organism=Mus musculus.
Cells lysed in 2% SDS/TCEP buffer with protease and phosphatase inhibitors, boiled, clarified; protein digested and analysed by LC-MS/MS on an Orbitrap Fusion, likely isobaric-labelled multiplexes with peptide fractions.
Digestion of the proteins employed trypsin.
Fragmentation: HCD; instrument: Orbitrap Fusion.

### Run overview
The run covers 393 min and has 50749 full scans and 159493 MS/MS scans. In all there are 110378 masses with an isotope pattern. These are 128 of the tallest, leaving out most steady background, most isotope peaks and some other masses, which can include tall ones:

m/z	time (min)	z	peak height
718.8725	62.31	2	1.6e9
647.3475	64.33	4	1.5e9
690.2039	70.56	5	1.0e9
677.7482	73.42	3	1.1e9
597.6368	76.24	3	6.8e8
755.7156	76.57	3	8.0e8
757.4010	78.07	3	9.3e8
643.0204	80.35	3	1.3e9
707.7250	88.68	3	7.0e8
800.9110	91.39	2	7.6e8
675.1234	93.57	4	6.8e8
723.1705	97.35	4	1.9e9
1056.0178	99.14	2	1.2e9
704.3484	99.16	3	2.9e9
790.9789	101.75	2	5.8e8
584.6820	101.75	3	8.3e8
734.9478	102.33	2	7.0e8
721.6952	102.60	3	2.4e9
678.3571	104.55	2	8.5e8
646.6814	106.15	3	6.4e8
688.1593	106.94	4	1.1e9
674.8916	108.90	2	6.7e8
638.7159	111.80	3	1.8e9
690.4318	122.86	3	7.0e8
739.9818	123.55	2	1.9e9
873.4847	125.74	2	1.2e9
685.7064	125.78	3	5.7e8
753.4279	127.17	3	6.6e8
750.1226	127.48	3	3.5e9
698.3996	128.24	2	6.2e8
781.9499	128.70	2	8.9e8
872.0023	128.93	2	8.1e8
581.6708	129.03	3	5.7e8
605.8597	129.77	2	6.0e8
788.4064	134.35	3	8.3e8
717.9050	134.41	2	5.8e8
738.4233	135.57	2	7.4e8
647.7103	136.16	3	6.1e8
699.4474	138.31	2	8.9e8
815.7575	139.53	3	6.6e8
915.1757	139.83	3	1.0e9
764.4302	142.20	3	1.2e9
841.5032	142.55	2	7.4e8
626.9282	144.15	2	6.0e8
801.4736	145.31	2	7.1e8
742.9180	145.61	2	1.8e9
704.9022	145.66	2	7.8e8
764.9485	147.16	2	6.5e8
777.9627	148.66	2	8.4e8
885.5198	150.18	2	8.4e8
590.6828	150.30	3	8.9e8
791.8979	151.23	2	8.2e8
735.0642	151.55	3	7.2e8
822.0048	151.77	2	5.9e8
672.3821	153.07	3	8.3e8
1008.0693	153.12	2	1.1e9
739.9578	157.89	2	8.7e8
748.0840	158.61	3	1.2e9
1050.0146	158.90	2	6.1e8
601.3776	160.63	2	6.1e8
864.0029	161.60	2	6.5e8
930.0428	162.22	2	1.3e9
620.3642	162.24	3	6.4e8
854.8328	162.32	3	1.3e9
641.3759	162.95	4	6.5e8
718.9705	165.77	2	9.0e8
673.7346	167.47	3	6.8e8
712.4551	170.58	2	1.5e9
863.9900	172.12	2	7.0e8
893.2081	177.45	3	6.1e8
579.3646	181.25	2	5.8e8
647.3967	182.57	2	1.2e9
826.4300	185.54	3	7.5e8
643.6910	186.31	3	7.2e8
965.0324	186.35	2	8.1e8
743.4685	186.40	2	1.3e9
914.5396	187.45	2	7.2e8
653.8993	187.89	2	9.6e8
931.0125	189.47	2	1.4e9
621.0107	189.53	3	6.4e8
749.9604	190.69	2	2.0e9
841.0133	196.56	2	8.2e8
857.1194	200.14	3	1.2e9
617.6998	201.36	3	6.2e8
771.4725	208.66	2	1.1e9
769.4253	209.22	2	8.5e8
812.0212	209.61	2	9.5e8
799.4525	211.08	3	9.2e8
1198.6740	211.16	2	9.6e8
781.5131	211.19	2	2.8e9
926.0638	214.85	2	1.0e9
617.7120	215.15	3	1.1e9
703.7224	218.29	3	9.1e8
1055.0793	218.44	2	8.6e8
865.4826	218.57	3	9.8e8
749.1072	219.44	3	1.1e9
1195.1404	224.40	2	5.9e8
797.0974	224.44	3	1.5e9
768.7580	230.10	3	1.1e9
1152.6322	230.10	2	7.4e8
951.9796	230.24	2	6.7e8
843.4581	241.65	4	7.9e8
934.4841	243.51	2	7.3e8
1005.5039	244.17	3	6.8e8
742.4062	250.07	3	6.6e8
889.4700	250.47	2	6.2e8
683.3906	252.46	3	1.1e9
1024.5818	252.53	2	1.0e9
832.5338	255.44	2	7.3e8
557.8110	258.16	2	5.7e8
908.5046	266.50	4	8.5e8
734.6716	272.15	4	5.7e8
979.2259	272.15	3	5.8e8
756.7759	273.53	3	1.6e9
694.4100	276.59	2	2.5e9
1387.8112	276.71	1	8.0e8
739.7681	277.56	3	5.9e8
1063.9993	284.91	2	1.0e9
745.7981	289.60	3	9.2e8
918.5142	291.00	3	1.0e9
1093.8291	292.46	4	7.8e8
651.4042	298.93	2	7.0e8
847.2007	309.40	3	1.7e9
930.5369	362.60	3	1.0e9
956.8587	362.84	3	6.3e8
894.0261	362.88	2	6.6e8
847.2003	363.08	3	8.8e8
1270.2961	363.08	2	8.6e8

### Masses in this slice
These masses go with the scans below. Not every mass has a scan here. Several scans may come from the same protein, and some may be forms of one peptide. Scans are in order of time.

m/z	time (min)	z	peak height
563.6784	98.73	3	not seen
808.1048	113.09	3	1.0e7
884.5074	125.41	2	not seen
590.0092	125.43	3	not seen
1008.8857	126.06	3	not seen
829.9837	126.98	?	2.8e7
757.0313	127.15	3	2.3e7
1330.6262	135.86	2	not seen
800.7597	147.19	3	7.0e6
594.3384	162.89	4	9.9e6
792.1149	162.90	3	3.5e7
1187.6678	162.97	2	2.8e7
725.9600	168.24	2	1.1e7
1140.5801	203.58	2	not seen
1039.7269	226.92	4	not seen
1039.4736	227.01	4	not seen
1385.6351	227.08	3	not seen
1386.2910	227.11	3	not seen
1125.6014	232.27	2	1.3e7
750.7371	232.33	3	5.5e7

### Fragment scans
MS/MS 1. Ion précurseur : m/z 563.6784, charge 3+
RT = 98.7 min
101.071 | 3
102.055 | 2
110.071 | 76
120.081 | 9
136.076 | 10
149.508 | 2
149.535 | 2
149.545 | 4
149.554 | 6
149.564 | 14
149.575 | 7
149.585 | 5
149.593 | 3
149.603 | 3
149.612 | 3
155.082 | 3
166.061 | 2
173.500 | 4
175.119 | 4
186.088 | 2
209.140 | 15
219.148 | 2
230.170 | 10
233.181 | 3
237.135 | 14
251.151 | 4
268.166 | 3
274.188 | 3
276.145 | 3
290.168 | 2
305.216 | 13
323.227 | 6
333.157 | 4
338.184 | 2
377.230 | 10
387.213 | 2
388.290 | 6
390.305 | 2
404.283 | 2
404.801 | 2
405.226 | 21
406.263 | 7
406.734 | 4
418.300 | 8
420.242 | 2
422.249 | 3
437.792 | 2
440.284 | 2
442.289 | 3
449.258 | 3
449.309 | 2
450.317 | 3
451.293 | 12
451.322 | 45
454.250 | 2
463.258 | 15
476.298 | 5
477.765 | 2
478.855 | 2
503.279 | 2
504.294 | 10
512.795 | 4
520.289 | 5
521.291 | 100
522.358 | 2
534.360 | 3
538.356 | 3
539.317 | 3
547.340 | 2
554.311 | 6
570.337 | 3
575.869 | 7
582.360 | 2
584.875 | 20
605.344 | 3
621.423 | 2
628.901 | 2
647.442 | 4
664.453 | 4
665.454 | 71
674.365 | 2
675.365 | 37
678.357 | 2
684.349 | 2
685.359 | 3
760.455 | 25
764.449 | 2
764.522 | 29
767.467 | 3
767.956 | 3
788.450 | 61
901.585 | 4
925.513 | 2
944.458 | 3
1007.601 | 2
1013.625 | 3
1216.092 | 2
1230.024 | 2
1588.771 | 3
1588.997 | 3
Rank 1: [+304.2071]-TDPGIHVTLK[+304.2071] [99%]
From: Collagen alpha-2(V) chain (Col5a2, Q3U962)
Peak annotations: 110.071 (H immonium) | 155.082 (internal PG) | 209.140 (internal HV-CO) | 237.135 (internal HV) | 251.151 (internal IH) | 268.166 (internal PGI) | 305.216 (whole tag) | 338.184 (internal HVT) | 405.226 (internal PGIH) | 406.263 (b1) | 442.289 (y5-H2O^2) | 451.293 (y5^2) | 451.322 (y1) | 454.250 (b6-H2O^2) | 463.258 (b6^2) | 503.279 (b2-H2O) | 504.294 (internal PGIHV) | 512.795 (b7^2) | 521.291 (b2) | 554.311 (b8-H2O^2) | 575.869 (y8-H2O^2) | 584.875 (y8^2) | 605.344 (internal PGIHVT) | 647.442 (y3-H2O) | 665.454 (y3) | 675.365 (b4) | 760.455 (a5) | 764.522 (y4) | 788.450 (b5) | 901.585 (y5) | 925.513 (b6)

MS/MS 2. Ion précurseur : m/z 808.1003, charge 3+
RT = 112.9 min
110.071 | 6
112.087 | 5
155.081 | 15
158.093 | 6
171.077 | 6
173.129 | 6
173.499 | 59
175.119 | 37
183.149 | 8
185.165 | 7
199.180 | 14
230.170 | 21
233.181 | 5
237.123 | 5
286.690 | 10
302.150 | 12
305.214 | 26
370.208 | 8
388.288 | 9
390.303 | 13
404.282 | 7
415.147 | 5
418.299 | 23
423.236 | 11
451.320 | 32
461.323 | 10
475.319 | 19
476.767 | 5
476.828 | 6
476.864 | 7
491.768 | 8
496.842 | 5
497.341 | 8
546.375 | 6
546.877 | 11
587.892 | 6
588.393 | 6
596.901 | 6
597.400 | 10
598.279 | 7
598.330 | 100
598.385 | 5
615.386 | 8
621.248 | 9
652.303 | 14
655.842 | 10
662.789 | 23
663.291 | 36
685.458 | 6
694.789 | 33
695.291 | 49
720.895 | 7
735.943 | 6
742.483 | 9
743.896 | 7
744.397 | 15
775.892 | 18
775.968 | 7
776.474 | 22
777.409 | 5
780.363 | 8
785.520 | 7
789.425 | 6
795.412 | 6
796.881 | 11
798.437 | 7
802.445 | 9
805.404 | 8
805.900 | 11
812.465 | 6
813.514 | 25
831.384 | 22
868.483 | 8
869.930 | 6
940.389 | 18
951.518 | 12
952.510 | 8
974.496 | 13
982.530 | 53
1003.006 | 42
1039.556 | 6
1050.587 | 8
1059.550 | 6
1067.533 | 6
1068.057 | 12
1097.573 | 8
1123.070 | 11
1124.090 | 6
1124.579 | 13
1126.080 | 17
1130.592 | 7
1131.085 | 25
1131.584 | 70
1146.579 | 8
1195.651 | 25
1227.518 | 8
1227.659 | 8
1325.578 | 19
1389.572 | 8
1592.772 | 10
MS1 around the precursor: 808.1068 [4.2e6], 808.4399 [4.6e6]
Rank 1: [+304.2071]-LGPLGAP[+15.9949]GEDGRP[+15.9949]GPP[+15.9949]GSIGIR [70%]
From: Collagen alpha-2(V) chain (Col5a2, Q3U962), if the peptide is right
Peak annotations: 112.087 (R-NH3 immonium) | 158.093 (y1-NH3) | 175.119 (y1) | 305.214 (whole tag) | 390.303 (a1) | 415.147 (internal P[+15.9949]GED) | 418.299 (b1) | 475.319 (b2) | 491.768 (y10^2) | 598.330 (y12^2) | 655.842 (y13^2) | 685.458 (b4) | 720.895 (b12^2) | 742.483 (b5) | 777.409 (b13^2) | 785.520 (a6) | 796.881 (y16-NH3^2) | 805.404 (y16^2) | 805.900 (y16^2 isotope) | 812.465 (y8) | 813.514 (b6) | 974.496 (y20^2) | 982.530 (y10) | 1003.006 (y21^2) | 1039.556 (b19^2) | 1059.550 (b20-NH3^2) | 1068.057 (b20^2) | 1124.579 (b21^2) | 1195.651 (y12) | 1227.659 (b10) | 1592.772 (y16-NH3)

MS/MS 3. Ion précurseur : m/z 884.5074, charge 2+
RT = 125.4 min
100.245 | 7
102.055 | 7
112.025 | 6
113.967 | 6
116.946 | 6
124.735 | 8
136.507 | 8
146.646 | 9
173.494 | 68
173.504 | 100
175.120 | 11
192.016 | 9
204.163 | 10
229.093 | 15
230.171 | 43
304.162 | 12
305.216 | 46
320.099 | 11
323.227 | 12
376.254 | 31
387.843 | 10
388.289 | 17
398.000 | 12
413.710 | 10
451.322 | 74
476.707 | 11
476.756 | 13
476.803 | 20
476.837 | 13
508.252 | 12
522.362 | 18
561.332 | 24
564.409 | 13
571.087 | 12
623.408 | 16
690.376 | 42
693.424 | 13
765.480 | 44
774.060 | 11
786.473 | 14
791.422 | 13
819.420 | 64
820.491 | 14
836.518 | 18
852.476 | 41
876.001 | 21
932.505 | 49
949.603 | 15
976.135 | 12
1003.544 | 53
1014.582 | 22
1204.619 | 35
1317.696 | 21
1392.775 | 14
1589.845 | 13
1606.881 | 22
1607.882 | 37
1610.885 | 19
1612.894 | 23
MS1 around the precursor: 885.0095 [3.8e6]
Rank 1: [+304.2071]-ANAEELASNLK[+304.2071] [99%]
From: ATP-dependent RNA helicase DDX42 (Ddx42, Q810A7)
Peak annotations: 102.055 (E immonium) | 305.216 (whole tag) | 376.254 (b1) | 451.322 (y1) | 561.332 (b3) | 564.409 (y2) | 690.376 (b4) | 765.480 (y4) | 791.422 (a5) | 819.420 (b5) | 836.518 (y5) | 876.001 (prec-NH3^2) | 932.505 (b6) | 949.603 (y6) | 1003.544 (b7) | 1204.619 (b9) | 1317.696 (b10) | 1392.775 (y10)

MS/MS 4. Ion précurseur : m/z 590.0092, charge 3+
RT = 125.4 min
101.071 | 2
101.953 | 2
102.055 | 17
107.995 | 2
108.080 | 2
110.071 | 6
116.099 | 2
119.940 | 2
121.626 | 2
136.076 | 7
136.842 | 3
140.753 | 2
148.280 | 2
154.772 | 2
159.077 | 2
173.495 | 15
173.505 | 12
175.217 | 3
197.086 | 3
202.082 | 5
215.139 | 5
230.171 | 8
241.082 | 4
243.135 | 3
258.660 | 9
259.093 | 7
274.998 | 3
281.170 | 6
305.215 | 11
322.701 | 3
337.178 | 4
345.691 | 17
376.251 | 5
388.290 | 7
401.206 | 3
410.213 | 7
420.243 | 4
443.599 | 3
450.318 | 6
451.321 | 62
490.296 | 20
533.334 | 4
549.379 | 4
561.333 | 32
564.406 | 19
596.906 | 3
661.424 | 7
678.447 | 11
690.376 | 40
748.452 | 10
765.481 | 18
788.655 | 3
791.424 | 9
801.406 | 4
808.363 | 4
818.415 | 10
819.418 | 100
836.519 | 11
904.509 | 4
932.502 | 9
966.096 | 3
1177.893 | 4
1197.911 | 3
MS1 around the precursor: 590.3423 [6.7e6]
The same neutral mass as scan 3, in a different charge state and at about the same time. Recurring here: scan 3's b3, b4, b5, b6, y1, y2, y4 and y5.
Rank 1: [+304.2071]-ANAEELASNLK[+304.2071] [99%]
From: ATP-dependent RNA helicase DDX42 (Ddx42, Q810A7)
Peak annotations: 102.055 (E immonium) | 159.077 (internal AS) | 202.082 (internal SN) | 215.139 (internal EL-CO) | 241.082 (internal EE-H2O) | 243.135 (internal EL) | 259.093 (internal EE) | 305.215 (whole tag) | 376.251 (b1) | 401.206 (internal ELAS) | 451.321 (y1) | 490.296 (b2) | 533.334 (a3) | 561.333 (b3) | 564.406 (y2) | 661.424 (y3-NH3) | 678.447 (y3) | 690.376 (b4) | 748.452 (y4-NH3) | 765.481 (y4) | 791.424 (a5) | 801.406 (b5-H2O) | 819.418 (b5) | 836.519 (y5) | 904.509 (a6) | 932.502 (b6)

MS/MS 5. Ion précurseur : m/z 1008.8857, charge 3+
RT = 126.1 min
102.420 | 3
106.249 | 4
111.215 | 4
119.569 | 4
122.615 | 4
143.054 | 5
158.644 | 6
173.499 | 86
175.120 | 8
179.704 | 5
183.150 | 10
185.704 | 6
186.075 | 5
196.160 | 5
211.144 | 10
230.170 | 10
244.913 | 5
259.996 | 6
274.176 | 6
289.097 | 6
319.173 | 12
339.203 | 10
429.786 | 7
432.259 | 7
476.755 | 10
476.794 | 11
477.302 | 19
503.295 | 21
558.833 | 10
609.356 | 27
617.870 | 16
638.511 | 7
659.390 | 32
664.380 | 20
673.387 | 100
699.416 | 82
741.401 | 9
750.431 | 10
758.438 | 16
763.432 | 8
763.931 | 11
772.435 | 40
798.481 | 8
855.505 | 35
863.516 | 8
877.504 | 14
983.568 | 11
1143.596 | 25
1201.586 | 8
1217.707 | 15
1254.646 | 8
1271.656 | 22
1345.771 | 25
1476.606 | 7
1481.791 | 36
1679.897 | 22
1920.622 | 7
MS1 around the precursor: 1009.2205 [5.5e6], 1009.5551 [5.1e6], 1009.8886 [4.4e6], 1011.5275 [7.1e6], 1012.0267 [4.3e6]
Rank 1: [+304.2071]-K[+304.2071]SEYTQPTPIQC[+57.0215]QGVPVALSGR [99%]
From: ATP-dependent RNA helicase DDX42 (Ddx42, Q810A7)
Peak annotations: 175.120 (y1) | 183.150 (internal PI-CO) | 211.144 (internal PI) | 289.097 (internal QC[+57.0215]) | 319.173 (y3) | 339.203 (internal PIQ) | 432.259 (y4) | 477.302 (b3^2) | 503.295 (y5) | 558.833 (b4^2) | 609.356 (b5^2) | 664.380 (b6-H2O^2) | 673.387 (b6^2) | 699.416 (y7) | 741.401 (y14^2) | 763.432 (b8-H2O^2) | 763.931 (b8-NH3^2) | 772.435 (b8^2) | 798.481 (y8) | 855.505 (y9) | 877.504 (b10^2) | 983.568 (y10) | 1143.596 (y11) | 1217.707 (b5) | 1271.656 (y12) | 1345.771 (b6) | 1481.791 (y14) | 1679.897 (y16)

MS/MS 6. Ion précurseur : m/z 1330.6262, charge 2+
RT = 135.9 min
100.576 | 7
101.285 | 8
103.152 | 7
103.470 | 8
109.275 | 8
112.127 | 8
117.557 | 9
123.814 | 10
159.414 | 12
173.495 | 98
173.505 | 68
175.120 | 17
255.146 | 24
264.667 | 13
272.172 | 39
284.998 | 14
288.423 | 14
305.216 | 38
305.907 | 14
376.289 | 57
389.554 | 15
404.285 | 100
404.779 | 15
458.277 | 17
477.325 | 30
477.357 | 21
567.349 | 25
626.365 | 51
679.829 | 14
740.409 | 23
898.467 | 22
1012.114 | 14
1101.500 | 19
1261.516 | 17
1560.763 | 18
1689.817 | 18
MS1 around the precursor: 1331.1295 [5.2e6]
Rank 1: [+304.2071]-VYC[+57.0215]NMETGETC[+57.0215]ISANPASVPR [90%]
From: Collagen alpha-2(V) chain (Col5a2, Q3U962)
Peak annotations: 175.120 (y1) | 255.146 (y2-NH3) | 272.172 (y2) | 305.216 (whole tag) | 376.289 (a1) | 404.285 (b1) | 458.277 (y4) | 567.349 (b2) | 626.365 (y6) | 740.409 (y7) | 1101.500 (b6)

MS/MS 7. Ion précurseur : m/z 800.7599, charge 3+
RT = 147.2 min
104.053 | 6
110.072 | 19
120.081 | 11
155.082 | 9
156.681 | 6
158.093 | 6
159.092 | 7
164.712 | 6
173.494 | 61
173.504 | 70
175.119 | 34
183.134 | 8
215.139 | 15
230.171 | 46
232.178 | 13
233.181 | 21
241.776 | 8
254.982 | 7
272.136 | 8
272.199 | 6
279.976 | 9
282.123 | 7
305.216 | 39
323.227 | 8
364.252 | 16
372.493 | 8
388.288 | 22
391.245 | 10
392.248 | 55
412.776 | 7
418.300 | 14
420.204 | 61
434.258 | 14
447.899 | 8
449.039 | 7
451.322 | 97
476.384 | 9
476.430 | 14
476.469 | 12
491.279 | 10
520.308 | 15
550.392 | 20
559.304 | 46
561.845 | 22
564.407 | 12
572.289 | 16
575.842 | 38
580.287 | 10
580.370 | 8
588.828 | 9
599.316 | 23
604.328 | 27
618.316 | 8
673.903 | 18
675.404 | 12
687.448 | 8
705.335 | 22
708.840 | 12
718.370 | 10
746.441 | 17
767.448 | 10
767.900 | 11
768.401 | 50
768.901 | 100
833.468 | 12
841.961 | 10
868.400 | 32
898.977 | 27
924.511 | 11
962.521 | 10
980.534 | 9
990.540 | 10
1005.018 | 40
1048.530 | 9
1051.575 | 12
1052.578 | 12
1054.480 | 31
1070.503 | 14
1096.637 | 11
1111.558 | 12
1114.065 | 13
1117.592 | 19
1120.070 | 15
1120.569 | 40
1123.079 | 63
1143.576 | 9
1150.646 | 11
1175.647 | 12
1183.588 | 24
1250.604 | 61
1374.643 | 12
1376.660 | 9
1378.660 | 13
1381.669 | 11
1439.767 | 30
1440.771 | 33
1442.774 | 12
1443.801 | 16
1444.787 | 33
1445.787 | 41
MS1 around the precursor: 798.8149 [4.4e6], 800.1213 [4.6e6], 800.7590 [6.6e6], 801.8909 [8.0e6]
Rank 1: [+304.2071]-SPDNK[+304.2071]PVWYGLDMNR [99%]
From: Collagen alpha-2(V) chain (Col5a2, Q3U962)
Peak annotations: 104.053 (M immonium) | 158.093 (y1-NH3) | 159.092 (W immonium) | 175.119 (y1) | 272.136 (y2-NH3) | 305.216 (whole tag) | 364.252 (a1) | 392.248 (b1) | 420.204 (y3) | 575.842 (b5^2) | 604.328 (b3) | 673.903 (b7^2) | 705.335 (y6) | 718.370 (b4) | 841.961 (y11^2) | 868.400 (y7) | 898.977 (y12^2) | 1005.018 (y14^2) | 1054.480 (y8) | 1250.604 (y10)

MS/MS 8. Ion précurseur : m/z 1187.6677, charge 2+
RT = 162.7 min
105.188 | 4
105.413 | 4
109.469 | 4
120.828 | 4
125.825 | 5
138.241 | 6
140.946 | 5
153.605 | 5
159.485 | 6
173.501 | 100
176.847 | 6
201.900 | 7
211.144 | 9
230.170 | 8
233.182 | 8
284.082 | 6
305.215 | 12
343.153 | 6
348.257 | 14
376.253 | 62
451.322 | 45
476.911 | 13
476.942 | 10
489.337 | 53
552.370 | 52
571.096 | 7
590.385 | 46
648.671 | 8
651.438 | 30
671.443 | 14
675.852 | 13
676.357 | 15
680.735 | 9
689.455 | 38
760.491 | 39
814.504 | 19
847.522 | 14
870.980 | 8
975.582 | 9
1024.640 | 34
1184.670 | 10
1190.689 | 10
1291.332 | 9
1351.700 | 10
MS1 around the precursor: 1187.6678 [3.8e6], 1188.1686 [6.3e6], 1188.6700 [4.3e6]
Rank 1: [+304.2071]-AITVASQTNC[+57.0215]PLYVTK[+304.2071] [99%]
From: Dihydropyrimidinase-related protein 3 (Dpysl3, Q62188)
Peak annotations: 211.144 (internal PL) | 305.215 (whole tag) | 348.257 (a1) | 376.253 (b1) | 451.322 (y1) | 489.337 (b2) | 552.370 (y2) | 590.385 (b3) | 651.438 (y3) | 671.443 (b4-H2O) | 689.455 (b4) | 760.491 (b5) | 814.504 (y4) | 847.522 (b6) | 975.582 (b7) | 1024.640 (y6) | 1184.670 (y7)

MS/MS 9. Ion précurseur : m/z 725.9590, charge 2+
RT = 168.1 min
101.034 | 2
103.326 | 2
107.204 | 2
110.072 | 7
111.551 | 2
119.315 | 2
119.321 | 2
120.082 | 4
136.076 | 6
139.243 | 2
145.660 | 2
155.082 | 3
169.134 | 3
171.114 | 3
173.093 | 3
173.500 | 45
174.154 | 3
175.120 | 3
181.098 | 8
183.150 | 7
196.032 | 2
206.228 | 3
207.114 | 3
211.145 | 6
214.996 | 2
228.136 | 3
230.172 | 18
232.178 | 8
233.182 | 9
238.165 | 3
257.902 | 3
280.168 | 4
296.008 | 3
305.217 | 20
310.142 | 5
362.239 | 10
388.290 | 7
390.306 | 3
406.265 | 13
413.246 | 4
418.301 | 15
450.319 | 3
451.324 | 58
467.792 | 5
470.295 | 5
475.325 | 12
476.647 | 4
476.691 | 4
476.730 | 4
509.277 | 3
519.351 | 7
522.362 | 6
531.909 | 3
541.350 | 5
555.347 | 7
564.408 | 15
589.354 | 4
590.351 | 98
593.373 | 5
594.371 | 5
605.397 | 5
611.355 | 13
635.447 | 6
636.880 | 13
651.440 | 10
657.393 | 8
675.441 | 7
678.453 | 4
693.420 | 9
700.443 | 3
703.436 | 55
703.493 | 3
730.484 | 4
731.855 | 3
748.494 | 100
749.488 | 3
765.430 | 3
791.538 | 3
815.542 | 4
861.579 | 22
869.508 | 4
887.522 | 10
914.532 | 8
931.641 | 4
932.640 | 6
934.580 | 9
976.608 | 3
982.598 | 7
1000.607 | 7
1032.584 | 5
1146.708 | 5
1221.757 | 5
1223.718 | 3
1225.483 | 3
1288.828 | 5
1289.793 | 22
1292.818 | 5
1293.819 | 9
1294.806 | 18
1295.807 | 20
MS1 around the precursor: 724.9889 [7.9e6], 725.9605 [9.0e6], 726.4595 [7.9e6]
Rank 1: [+304.2071]-GLDIPSIK[+304.2071] [99%]
From: ATP-dependent RNA helicase DDX42 (Ddx42, Q810A7)
Peak annotations: 183.150 (internal IP-CO) | 211.145 (internal IP) | 305.217 (whole tag) | 362.239 (b1) | 451.324 (y1) | 475.325 (b2) | 564.408 (y2) | 590.351 (b3) | 651.440 (y3) | 675.441 (a4) | 703.436 (b4) | 730.484 (y4-H2O) | 748.494 (y4) | 861.579 (y5) | 869.508 (b6-H2O) | 887.522 (b6) | 976.608 (y6) | 982.598 (b7-H2O) | 1000.607 (b7)

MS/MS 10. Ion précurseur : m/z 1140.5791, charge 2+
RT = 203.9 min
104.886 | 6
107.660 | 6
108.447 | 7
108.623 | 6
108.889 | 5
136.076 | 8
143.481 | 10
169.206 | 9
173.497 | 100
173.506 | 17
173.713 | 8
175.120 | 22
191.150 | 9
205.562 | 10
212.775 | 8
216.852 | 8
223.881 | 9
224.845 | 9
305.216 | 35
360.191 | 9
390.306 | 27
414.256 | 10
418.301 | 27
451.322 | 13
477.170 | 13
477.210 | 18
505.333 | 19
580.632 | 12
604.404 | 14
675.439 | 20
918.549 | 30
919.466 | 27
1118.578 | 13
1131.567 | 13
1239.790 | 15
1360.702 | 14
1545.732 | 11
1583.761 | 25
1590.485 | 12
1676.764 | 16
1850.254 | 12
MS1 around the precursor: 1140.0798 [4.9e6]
Rank 1: [+304.2071]-LSVAC[+57.0215]FYGGTPYGGQIER via the M+1 peak [85%]
From: Nucleolar RNA helicase 2 (Ddx21, Q9JIK5)
Peak annotations: 136.076 (Y immonium) | 175.120 (y1) | 305.216 (whole tag) | 390.306 (a1) | 418.301 (b1) | 505.333 (b2) | 604.404 (b3) | 675.439 (b4) | 919.466 (y8) | 1131.567 (prec-NH3^2) | 1360.702 (b10)

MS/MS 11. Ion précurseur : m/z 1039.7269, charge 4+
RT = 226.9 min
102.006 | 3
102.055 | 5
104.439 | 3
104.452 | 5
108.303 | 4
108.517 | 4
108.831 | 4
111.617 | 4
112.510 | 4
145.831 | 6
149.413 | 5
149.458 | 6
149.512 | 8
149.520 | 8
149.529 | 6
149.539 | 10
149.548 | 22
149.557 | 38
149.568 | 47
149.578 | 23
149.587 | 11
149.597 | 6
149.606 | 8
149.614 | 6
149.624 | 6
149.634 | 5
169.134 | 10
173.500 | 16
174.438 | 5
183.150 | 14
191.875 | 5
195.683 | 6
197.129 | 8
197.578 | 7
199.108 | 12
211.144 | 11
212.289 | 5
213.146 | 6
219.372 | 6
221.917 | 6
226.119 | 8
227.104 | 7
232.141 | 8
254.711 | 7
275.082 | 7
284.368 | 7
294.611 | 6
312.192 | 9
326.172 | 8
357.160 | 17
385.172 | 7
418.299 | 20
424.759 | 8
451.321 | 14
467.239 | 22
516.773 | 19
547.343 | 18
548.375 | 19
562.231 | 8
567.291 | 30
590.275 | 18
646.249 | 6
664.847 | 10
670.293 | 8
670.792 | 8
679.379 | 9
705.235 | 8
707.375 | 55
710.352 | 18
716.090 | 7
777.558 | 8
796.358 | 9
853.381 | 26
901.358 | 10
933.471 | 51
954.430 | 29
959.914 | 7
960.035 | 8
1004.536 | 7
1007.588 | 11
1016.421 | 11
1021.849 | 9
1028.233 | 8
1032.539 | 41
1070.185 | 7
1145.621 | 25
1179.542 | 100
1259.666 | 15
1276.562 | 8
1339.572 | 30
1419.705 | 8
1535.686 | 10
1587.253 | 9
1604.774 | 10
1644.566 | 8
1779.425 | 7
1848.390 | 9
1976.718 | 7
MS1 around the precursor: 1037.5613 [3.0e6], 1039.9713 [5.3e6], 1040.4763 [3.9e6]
Rank 1: [+304.2071]-IEC[+57.0215]PEVLNC[+57.0215]ANPITPTGEC[+57.0215]C[+57.0215]PVC[+57.0215]PQTGGGDTSFGR via the M+1 peak [98%]
From: Collagen alpha-2(V) chain (Col5a2, Q3U962)
Peak annotations: 102.055 (E immonium) | 169.134 (internal PV-CO) | 183.150 (internal PI-CO) | 197.129 (internal PV) | 199.108 (internal TP) | 211.144 (internal PI) | 226.119 (internal PQ) | 227.104 (internal PE) | 232.141 (y2) | 275.082 (internal NC[+57.0215]) | 312.192 (internal PIT) | 326.172 (internal PEV) | 357.160 (internal C[+57.0215]PV) | 385.172 (internal PTGE) | 418.299 (b1) | 547.343 (b2) | 567.291 (y5) | 590.275 (y12^2) | 670.293 (y13^2) | 670.792 (y13^2 isotope) | 679.379 (a3) | 705.235 (internal PTGEC[+57.0215]C[+57.0215]) | 707.375 (b3) | 796.358 (y8) | 853.381 (y9) | 933.471 (b5) | 954.430 (y10) | 1032.539 (b6) | 1145.621 (b7) | 1179.542 (y12) | 1259.666 (b8) | 1339.572 (y13) | 1419.705 (b9) | 1535.686 (y15) | 1604.774 (b11)

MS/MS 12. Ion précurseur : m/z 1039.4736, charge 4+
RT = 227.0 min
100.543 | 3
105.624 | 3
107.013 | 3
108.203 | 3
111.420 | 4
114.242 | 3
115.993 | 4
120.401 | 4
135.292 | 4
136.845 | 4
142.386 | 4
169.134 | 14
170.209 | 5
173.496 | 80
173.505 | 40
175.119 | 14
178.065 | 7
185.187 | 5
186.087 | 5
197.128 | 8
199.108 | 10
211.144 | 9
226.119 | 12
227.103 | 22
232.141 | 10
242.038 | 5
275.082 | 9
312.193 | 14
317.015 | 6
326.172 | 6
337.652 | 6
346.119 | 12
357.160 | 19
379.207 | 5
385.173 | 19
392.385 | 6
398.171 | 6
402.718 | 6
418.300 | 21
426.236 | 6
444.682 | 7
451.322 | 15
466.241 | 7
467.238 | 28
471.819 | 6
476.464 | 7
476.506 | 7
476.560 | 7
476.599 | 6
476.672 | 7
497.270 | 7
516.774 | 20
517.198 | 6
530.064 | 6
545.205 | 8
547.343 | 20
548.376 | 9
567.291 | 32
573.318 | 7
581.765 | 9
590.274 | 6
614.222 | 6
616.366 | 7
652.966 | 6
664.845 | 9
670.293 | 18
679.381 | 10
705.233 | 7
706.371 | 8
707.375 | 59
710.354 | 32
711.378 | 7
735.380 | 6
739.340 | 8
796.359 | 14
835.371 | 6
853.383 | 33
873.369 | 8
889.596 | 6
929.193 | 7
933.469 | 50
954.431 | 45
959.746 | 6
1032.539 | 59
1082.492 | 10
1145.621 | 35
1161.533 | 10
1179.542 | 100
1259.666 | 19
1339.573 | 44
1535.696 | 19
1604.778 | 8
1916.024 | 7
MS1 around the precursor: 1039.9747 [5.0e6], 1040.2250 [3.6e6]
Rank 1: [+304.2071]-IEC[+57.0215]PEVLNC[+57.0215]ANPITPTGEC[+57.0215]C[+57.0215]PVC[+57.0215]PQTGGGDTSFGR [99%]
From: Collagen alpha-2(V) chain (Col5a2, Q3U962)
Peak annotations: 169.134 (internal PV-CO) | 175.119 (y1) | 186.087 (internal AN) | 197.128 (internal PV) | 199.108 (internal TP) | 211.144 (internal PI) | 226.119 (internal PQ) | 227.103 (internal PE) | 232.141 (y2) | 275.082 (internal NC[+57.0215]) | 312.193 (internal PIT) | 326.172 (internal PEV) | 346.119 (internal NC[+57.0215]A) | 357.160 (internal C[+57.0215]PV) | 379.207 (y3) | 385.173 (internal PTGE) | 418.300 (b1) | 426.236 (internal NPIT) | 466.241 (y4) | 545.205 (internal PTGEC[+57.0215]) | 547.343 (b2) | 567.291 (y5) | 581.765 (y12-NH3^2) | 590.274 (y12^2) | 670.293 (y13^2) | 679.381 (a3) | 705.233 (internal PTGEC[+57.0215]C[+57.0215]) | 707.375 (b3) | 739.340 (y7) | 796.359 (y8) | 835.371 (y9-H2O) | 853.383 (y9) | 933.469 (b5) | 954.431 (y10) | 1032.539 (b6) | 1082.492 (y11) | 1145.621 (b7) | 1161.533 (y12-H2O) | 1179.542 (y12) | 1259.666 (b8) | 1339.573 (y13) | 1535.696 (y15) | 1604.778 (b11)

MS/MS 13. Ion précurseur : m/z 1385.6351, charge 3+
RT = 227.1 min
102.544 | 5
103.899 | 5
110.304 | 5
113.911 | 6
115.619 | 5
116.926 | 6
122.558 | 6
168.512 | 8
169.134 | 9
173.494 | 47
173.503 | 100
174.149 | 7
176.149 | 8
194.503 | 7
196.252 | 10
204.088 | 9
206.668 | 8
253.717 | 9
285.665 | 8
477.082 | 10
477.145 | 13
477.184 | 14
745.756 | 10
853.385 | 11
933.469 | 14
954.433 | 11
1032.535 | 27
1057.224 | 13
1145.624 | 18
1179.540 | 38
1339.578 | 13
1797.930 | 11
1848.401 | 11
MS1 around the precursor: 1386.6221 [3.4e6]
The same neutral mass as scan 12, in a different charge state and at about the same time. Recurring here: scan 12's b5, b6, b7, y9, y10, y12 and y13.
Rank 1: [+304.2071]-IEC[+57.0215]PEVLNC[+57.0215]ANPITPTGEC[+57.0215]C[+57.0215]PVC[+57.0215]PQTGGGDTSFGR [60%]
From: Collagen alpha-2(V) chain (Col5a2, Q3U962), if the peptide is right
Peak annotations: 853.385 (y9) | 933.469 (b5) | 954.433 (y10) | 1032.535 (b6) | 1145.624 (b7) | 1179.540 (y12) | 1339.578 (y13)

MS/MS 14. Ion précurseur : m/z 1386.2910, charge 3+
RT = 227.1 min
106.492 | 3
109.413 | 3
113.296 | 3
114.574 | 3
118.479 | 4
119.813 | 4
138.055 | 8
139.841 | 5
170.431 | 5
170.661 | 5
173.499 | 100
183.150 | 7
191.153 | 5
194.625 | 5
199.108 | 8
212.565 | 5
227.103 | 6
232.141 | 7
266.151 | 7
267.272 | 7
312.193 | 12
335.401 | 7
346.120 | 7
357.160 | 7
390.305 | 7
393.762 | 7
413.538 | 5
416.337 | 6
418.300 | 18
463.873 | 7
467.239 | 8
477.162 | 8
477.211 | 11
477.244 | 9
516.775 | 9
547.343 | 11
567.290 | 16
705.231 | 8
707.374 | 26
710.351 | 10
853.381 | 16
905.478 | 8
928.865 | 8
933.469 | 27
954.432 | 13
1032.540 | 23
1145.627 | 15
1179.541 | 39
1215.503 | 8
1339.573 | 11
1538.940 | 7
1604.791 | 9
Rank 1: [+304.2071]-IEC[+57.0215]PEVLNC[+57.0215]ANPITPTGEC[+57.0215]C[+57.0215]PVC[+57.0215]PQTGGGDTSFGR via the M+2 peak [80%] or [+304.2071]-IEC[+57.0215]PEVLNC[+57.0215]AN[+0.9840]PITPTGEC[+57.0215]C[+57.0215]PVC[+57.0215]PQTGGGDTSFGR via the M+1 peak [10%]
The extra dalton could be deamidation or an isotope peak.
From: Collagen alpha-2(V) chain (Col5a2, Q3U962)
Peak annotations, assuming the first: 199.108 (internal TP) | 227.103 (internal PE) | 232.141 (y2) | 312.193 (internal PIT) | 346.120 (internal NC[+57.0215]A) | 357.160 (internal C[+57.0215]PV) | 390.305 (a1) | 418.300 (b1) | 547.343 (b2) | 567.290 (y5) | 705.231 (internal PTGEC[+57.0215]C[+57.0215]) | 707.374 (b3) | 853.381 (y9) | 905.478 (a5) | 933.469 (b5) | 954.432 (y10) | 1032.540 (b6) | 1145.627 (b7) | 1179.541 (y12) | 1339.573 (y13) | 1604.791 (b11)

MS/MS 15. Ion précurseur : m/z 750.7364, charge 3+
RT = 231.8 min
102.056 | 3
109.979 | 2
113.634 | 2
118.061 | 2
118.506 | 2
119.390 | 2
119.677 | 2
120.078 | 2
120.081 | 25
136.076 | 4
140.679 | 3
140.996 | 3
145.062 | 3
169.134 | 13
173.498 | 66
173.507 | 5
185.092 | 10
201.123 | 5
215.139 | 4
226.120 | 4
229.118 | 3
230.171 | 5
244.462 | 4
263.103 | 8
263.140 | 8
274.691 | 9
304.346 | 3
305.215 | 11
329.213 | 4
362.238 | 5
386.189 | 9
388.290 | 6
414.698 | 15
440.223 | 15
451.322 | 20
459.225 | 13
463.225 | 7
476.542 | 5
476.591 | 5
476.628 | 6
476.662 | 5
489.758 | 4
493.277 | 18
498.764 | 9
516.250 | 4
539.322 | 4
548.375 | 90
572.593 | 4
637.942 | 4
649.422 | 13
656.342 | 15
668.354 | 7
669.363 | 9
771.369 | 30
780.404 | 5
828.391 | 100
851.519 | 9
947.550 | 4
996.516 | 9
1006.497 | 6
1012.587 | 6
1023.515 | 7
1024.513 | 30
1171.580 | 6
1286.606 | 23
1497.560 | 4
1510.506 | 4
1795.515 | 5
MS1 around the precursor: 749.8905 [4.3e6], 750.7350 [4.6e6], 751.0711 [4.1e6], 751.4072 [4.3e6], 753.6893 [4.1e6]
Rank 1: [+304.2071]-GMYDGPVFDLTTTPK[+304.2071] [99%]
From: Dihydropyrimidinase-related protein 3 (Dpysl3, Q62188)
Peak annotations: 120.081 (F immonium) | 136.076 (Y immonium) | 201.123 (internal DL-CO) | 215.139 (internal LT) | 229.118 (internal DL) | 263.103 (internal FD) | 274.691 (y2^2) | 305.215 (whole tag) | 362.238 (b1) | 451.322 (y1) | 459.225 (internal PVFD) | 493.277 (b2) | 548.375 (y2) | 649.422 (y3) | 656.342 (b3) | 771.369 (b4) | 828.391 (b5) | 851.519 (y5) | 996.516 (a7) | 1006.497 (b7-H2O) | 1024.513 (b7) | 1171.580 (b8) | 1286.606 (b9)

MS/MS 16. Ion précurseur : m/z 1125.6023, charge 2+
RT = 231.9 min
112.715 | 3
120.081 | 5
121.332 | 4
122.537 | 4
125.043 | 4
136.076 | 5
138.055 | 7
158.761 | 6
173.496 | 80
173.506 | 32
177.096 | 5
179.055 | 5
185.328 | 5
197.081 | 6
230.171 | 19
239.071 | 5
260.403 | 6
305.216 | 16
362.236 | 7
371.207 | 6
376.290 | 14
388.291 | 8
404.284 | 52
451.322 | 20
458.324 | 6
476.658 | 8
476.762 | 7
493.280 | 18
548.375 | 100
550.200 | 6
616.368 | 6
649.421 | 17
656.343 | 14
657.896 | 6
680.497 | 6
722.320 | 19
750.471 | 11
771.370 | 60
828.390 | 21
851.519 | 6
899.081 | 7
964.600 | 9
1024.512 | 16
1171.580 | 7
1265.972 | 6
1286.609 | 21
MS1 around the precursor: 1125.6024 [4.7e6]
The same neutral mass as scan 15, at another charge and at about the same time. Shared peaks include that scan's b5, b7, b8, b9, y1, y2, y3 and y5.
Rank 1: [+304.2071]-GMYDGPVFDLTTTPK[+304.2071] [99%]
From: Dihydropyrimidinase-related protein 3 (Dpysl3, Q62188)
Peak annotations: 120.081 (F immonium) | 136.076 (Y immonium) | 305.216 (whole tag) | 362.236 (b1) | 451.322 (y1) | 493.280 (b2) | 548.375 (y2) | 649.421 (y3) | 656.343 (b3) | 750.471 (y4) | 771.370 (b4) | 828.390 (b5) | 851.519 (y5) | 964.600 (y6) | 1024.512 (b7) | 1171.580 (b8) | 1286.609 (b9)

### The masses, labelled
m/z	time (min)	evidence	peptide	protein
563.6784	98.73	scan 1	[+304.2071]-TDPGIHVTLK[+304.2071]	Col5a2
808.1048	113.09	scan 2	[+304.2071]-LGPLGAP[+15.9949]GEDGRP[+15.9949]GPP[+15.9949]GSIGIR (uncertain)	Col5a2, if the peptide is right
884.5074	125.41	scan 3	[+304.2071]-ANAEELASNLK[+304.2071]	Ddx42
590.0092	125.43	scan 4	[+304.2071]-ANAEELASNLK[+304.2071]	Ddx42
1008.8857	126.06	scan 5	[+304.2071]-K[+304.2071]SEYTQPTPIQC[+57.0215]QGVPVALSGR	Ddx42
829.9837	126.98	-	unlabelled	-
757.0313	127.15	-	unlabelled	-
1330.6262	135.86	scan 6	[+304.2071]-VYC[+57.0215]NMETGETC[+57.0215]ISANPASVPR	Col5a2
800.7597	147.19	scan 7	[+304.2071]-SPDNK[+304.2071]PVWYGLDMNR	Col5a2
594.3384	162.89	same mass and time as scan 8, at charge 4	[+304.2071]-AITVASQTNC[+57.0215]PLYVTK[+304.2071]	Dpysl3
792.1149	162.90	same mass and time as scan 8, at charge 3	[+304.2071]-AITVASQTNC[+57.0215]PLYVTK[+304.2071]	Dpysl3
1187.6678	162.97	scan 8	[+304.2071]-AITVASQTNC[+57.0215]PLYVTK[+304.2071]	Dpysl3
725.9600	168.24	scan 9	[+304.2071]-GLDIPSIK[+304.2071]	Ddx42
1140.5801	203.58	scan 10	[+304.2071]-LSVAC[+57.0215]FYGGTPYGGQIER via the M+1 peak	Ddx21
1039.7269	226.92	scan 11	[+304.2071]-IEC[+57.0215]PEVLNC[+57.0215]ANPITPTGEC[+57.0215]C[+57.0215]PVC[+57.0215]PQTGGGDTSFGR via the M+1 peak	Col5a2
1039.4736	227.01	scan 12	[+304.2071]-IEC[+57.0215]PEVLNC[+57.0215]ANPITPTGEC[+57.0215]C[+57.0215]PVC[+57.0215]PQTGGGDTSFGR	Col5a2
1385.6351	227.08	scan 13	[+304.2071]-IEC[+57.0215]PEVLNC[+57.0215]ANPITPTGEC[+57.0215]C[+57.0215]PVC[+57.0215]PQTGGGDTSFGR (uncertain)	Col5a2, if the peptide is right
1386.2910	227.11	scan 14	[+304.2071]-IEC[+57.0215]PEVLNC[+57.0215]ANPITPTGEC[+57.0215]C[+57.0215]PVC[+57.0215]PQTGGGDTSFGR via the M+2 peak (uncertain)	Col5a2
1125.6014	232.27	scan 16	[+304.2071]-GMYDGPVFDLTTTPK[+304.2071]	Dpysl3
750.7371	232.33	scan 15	[+304.2071]-GMYDGPVFDLTTTPK[+304.2071]	Dpysl3

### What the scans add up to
- Scans 1, 6, 7, 11, 12 and 14: 4 peptides of Collagen alpha-2(V) chain (Col5a2, Q3U962). These scans cover residues 73-107, 1262-1271, 1324-1344 and 1352-1366 of its 1497 residues. Scans 2 and 13 may belong here too.
- Scans 3, 4, 5 and 9: 3 peptides of ATP-dependent RNA helicase DDX42 (Ddx42, Q810A7). These scans cover residues 270-291, 509-519 and 561-568 of its 929 residues.
- Scans 8, 15 and 16: 2 peptides of Dihydropyrimidinase-related protein 3 (Dpysl3, Q62188). These scans cover residues 239-254 and 497-511 of its 570 residues.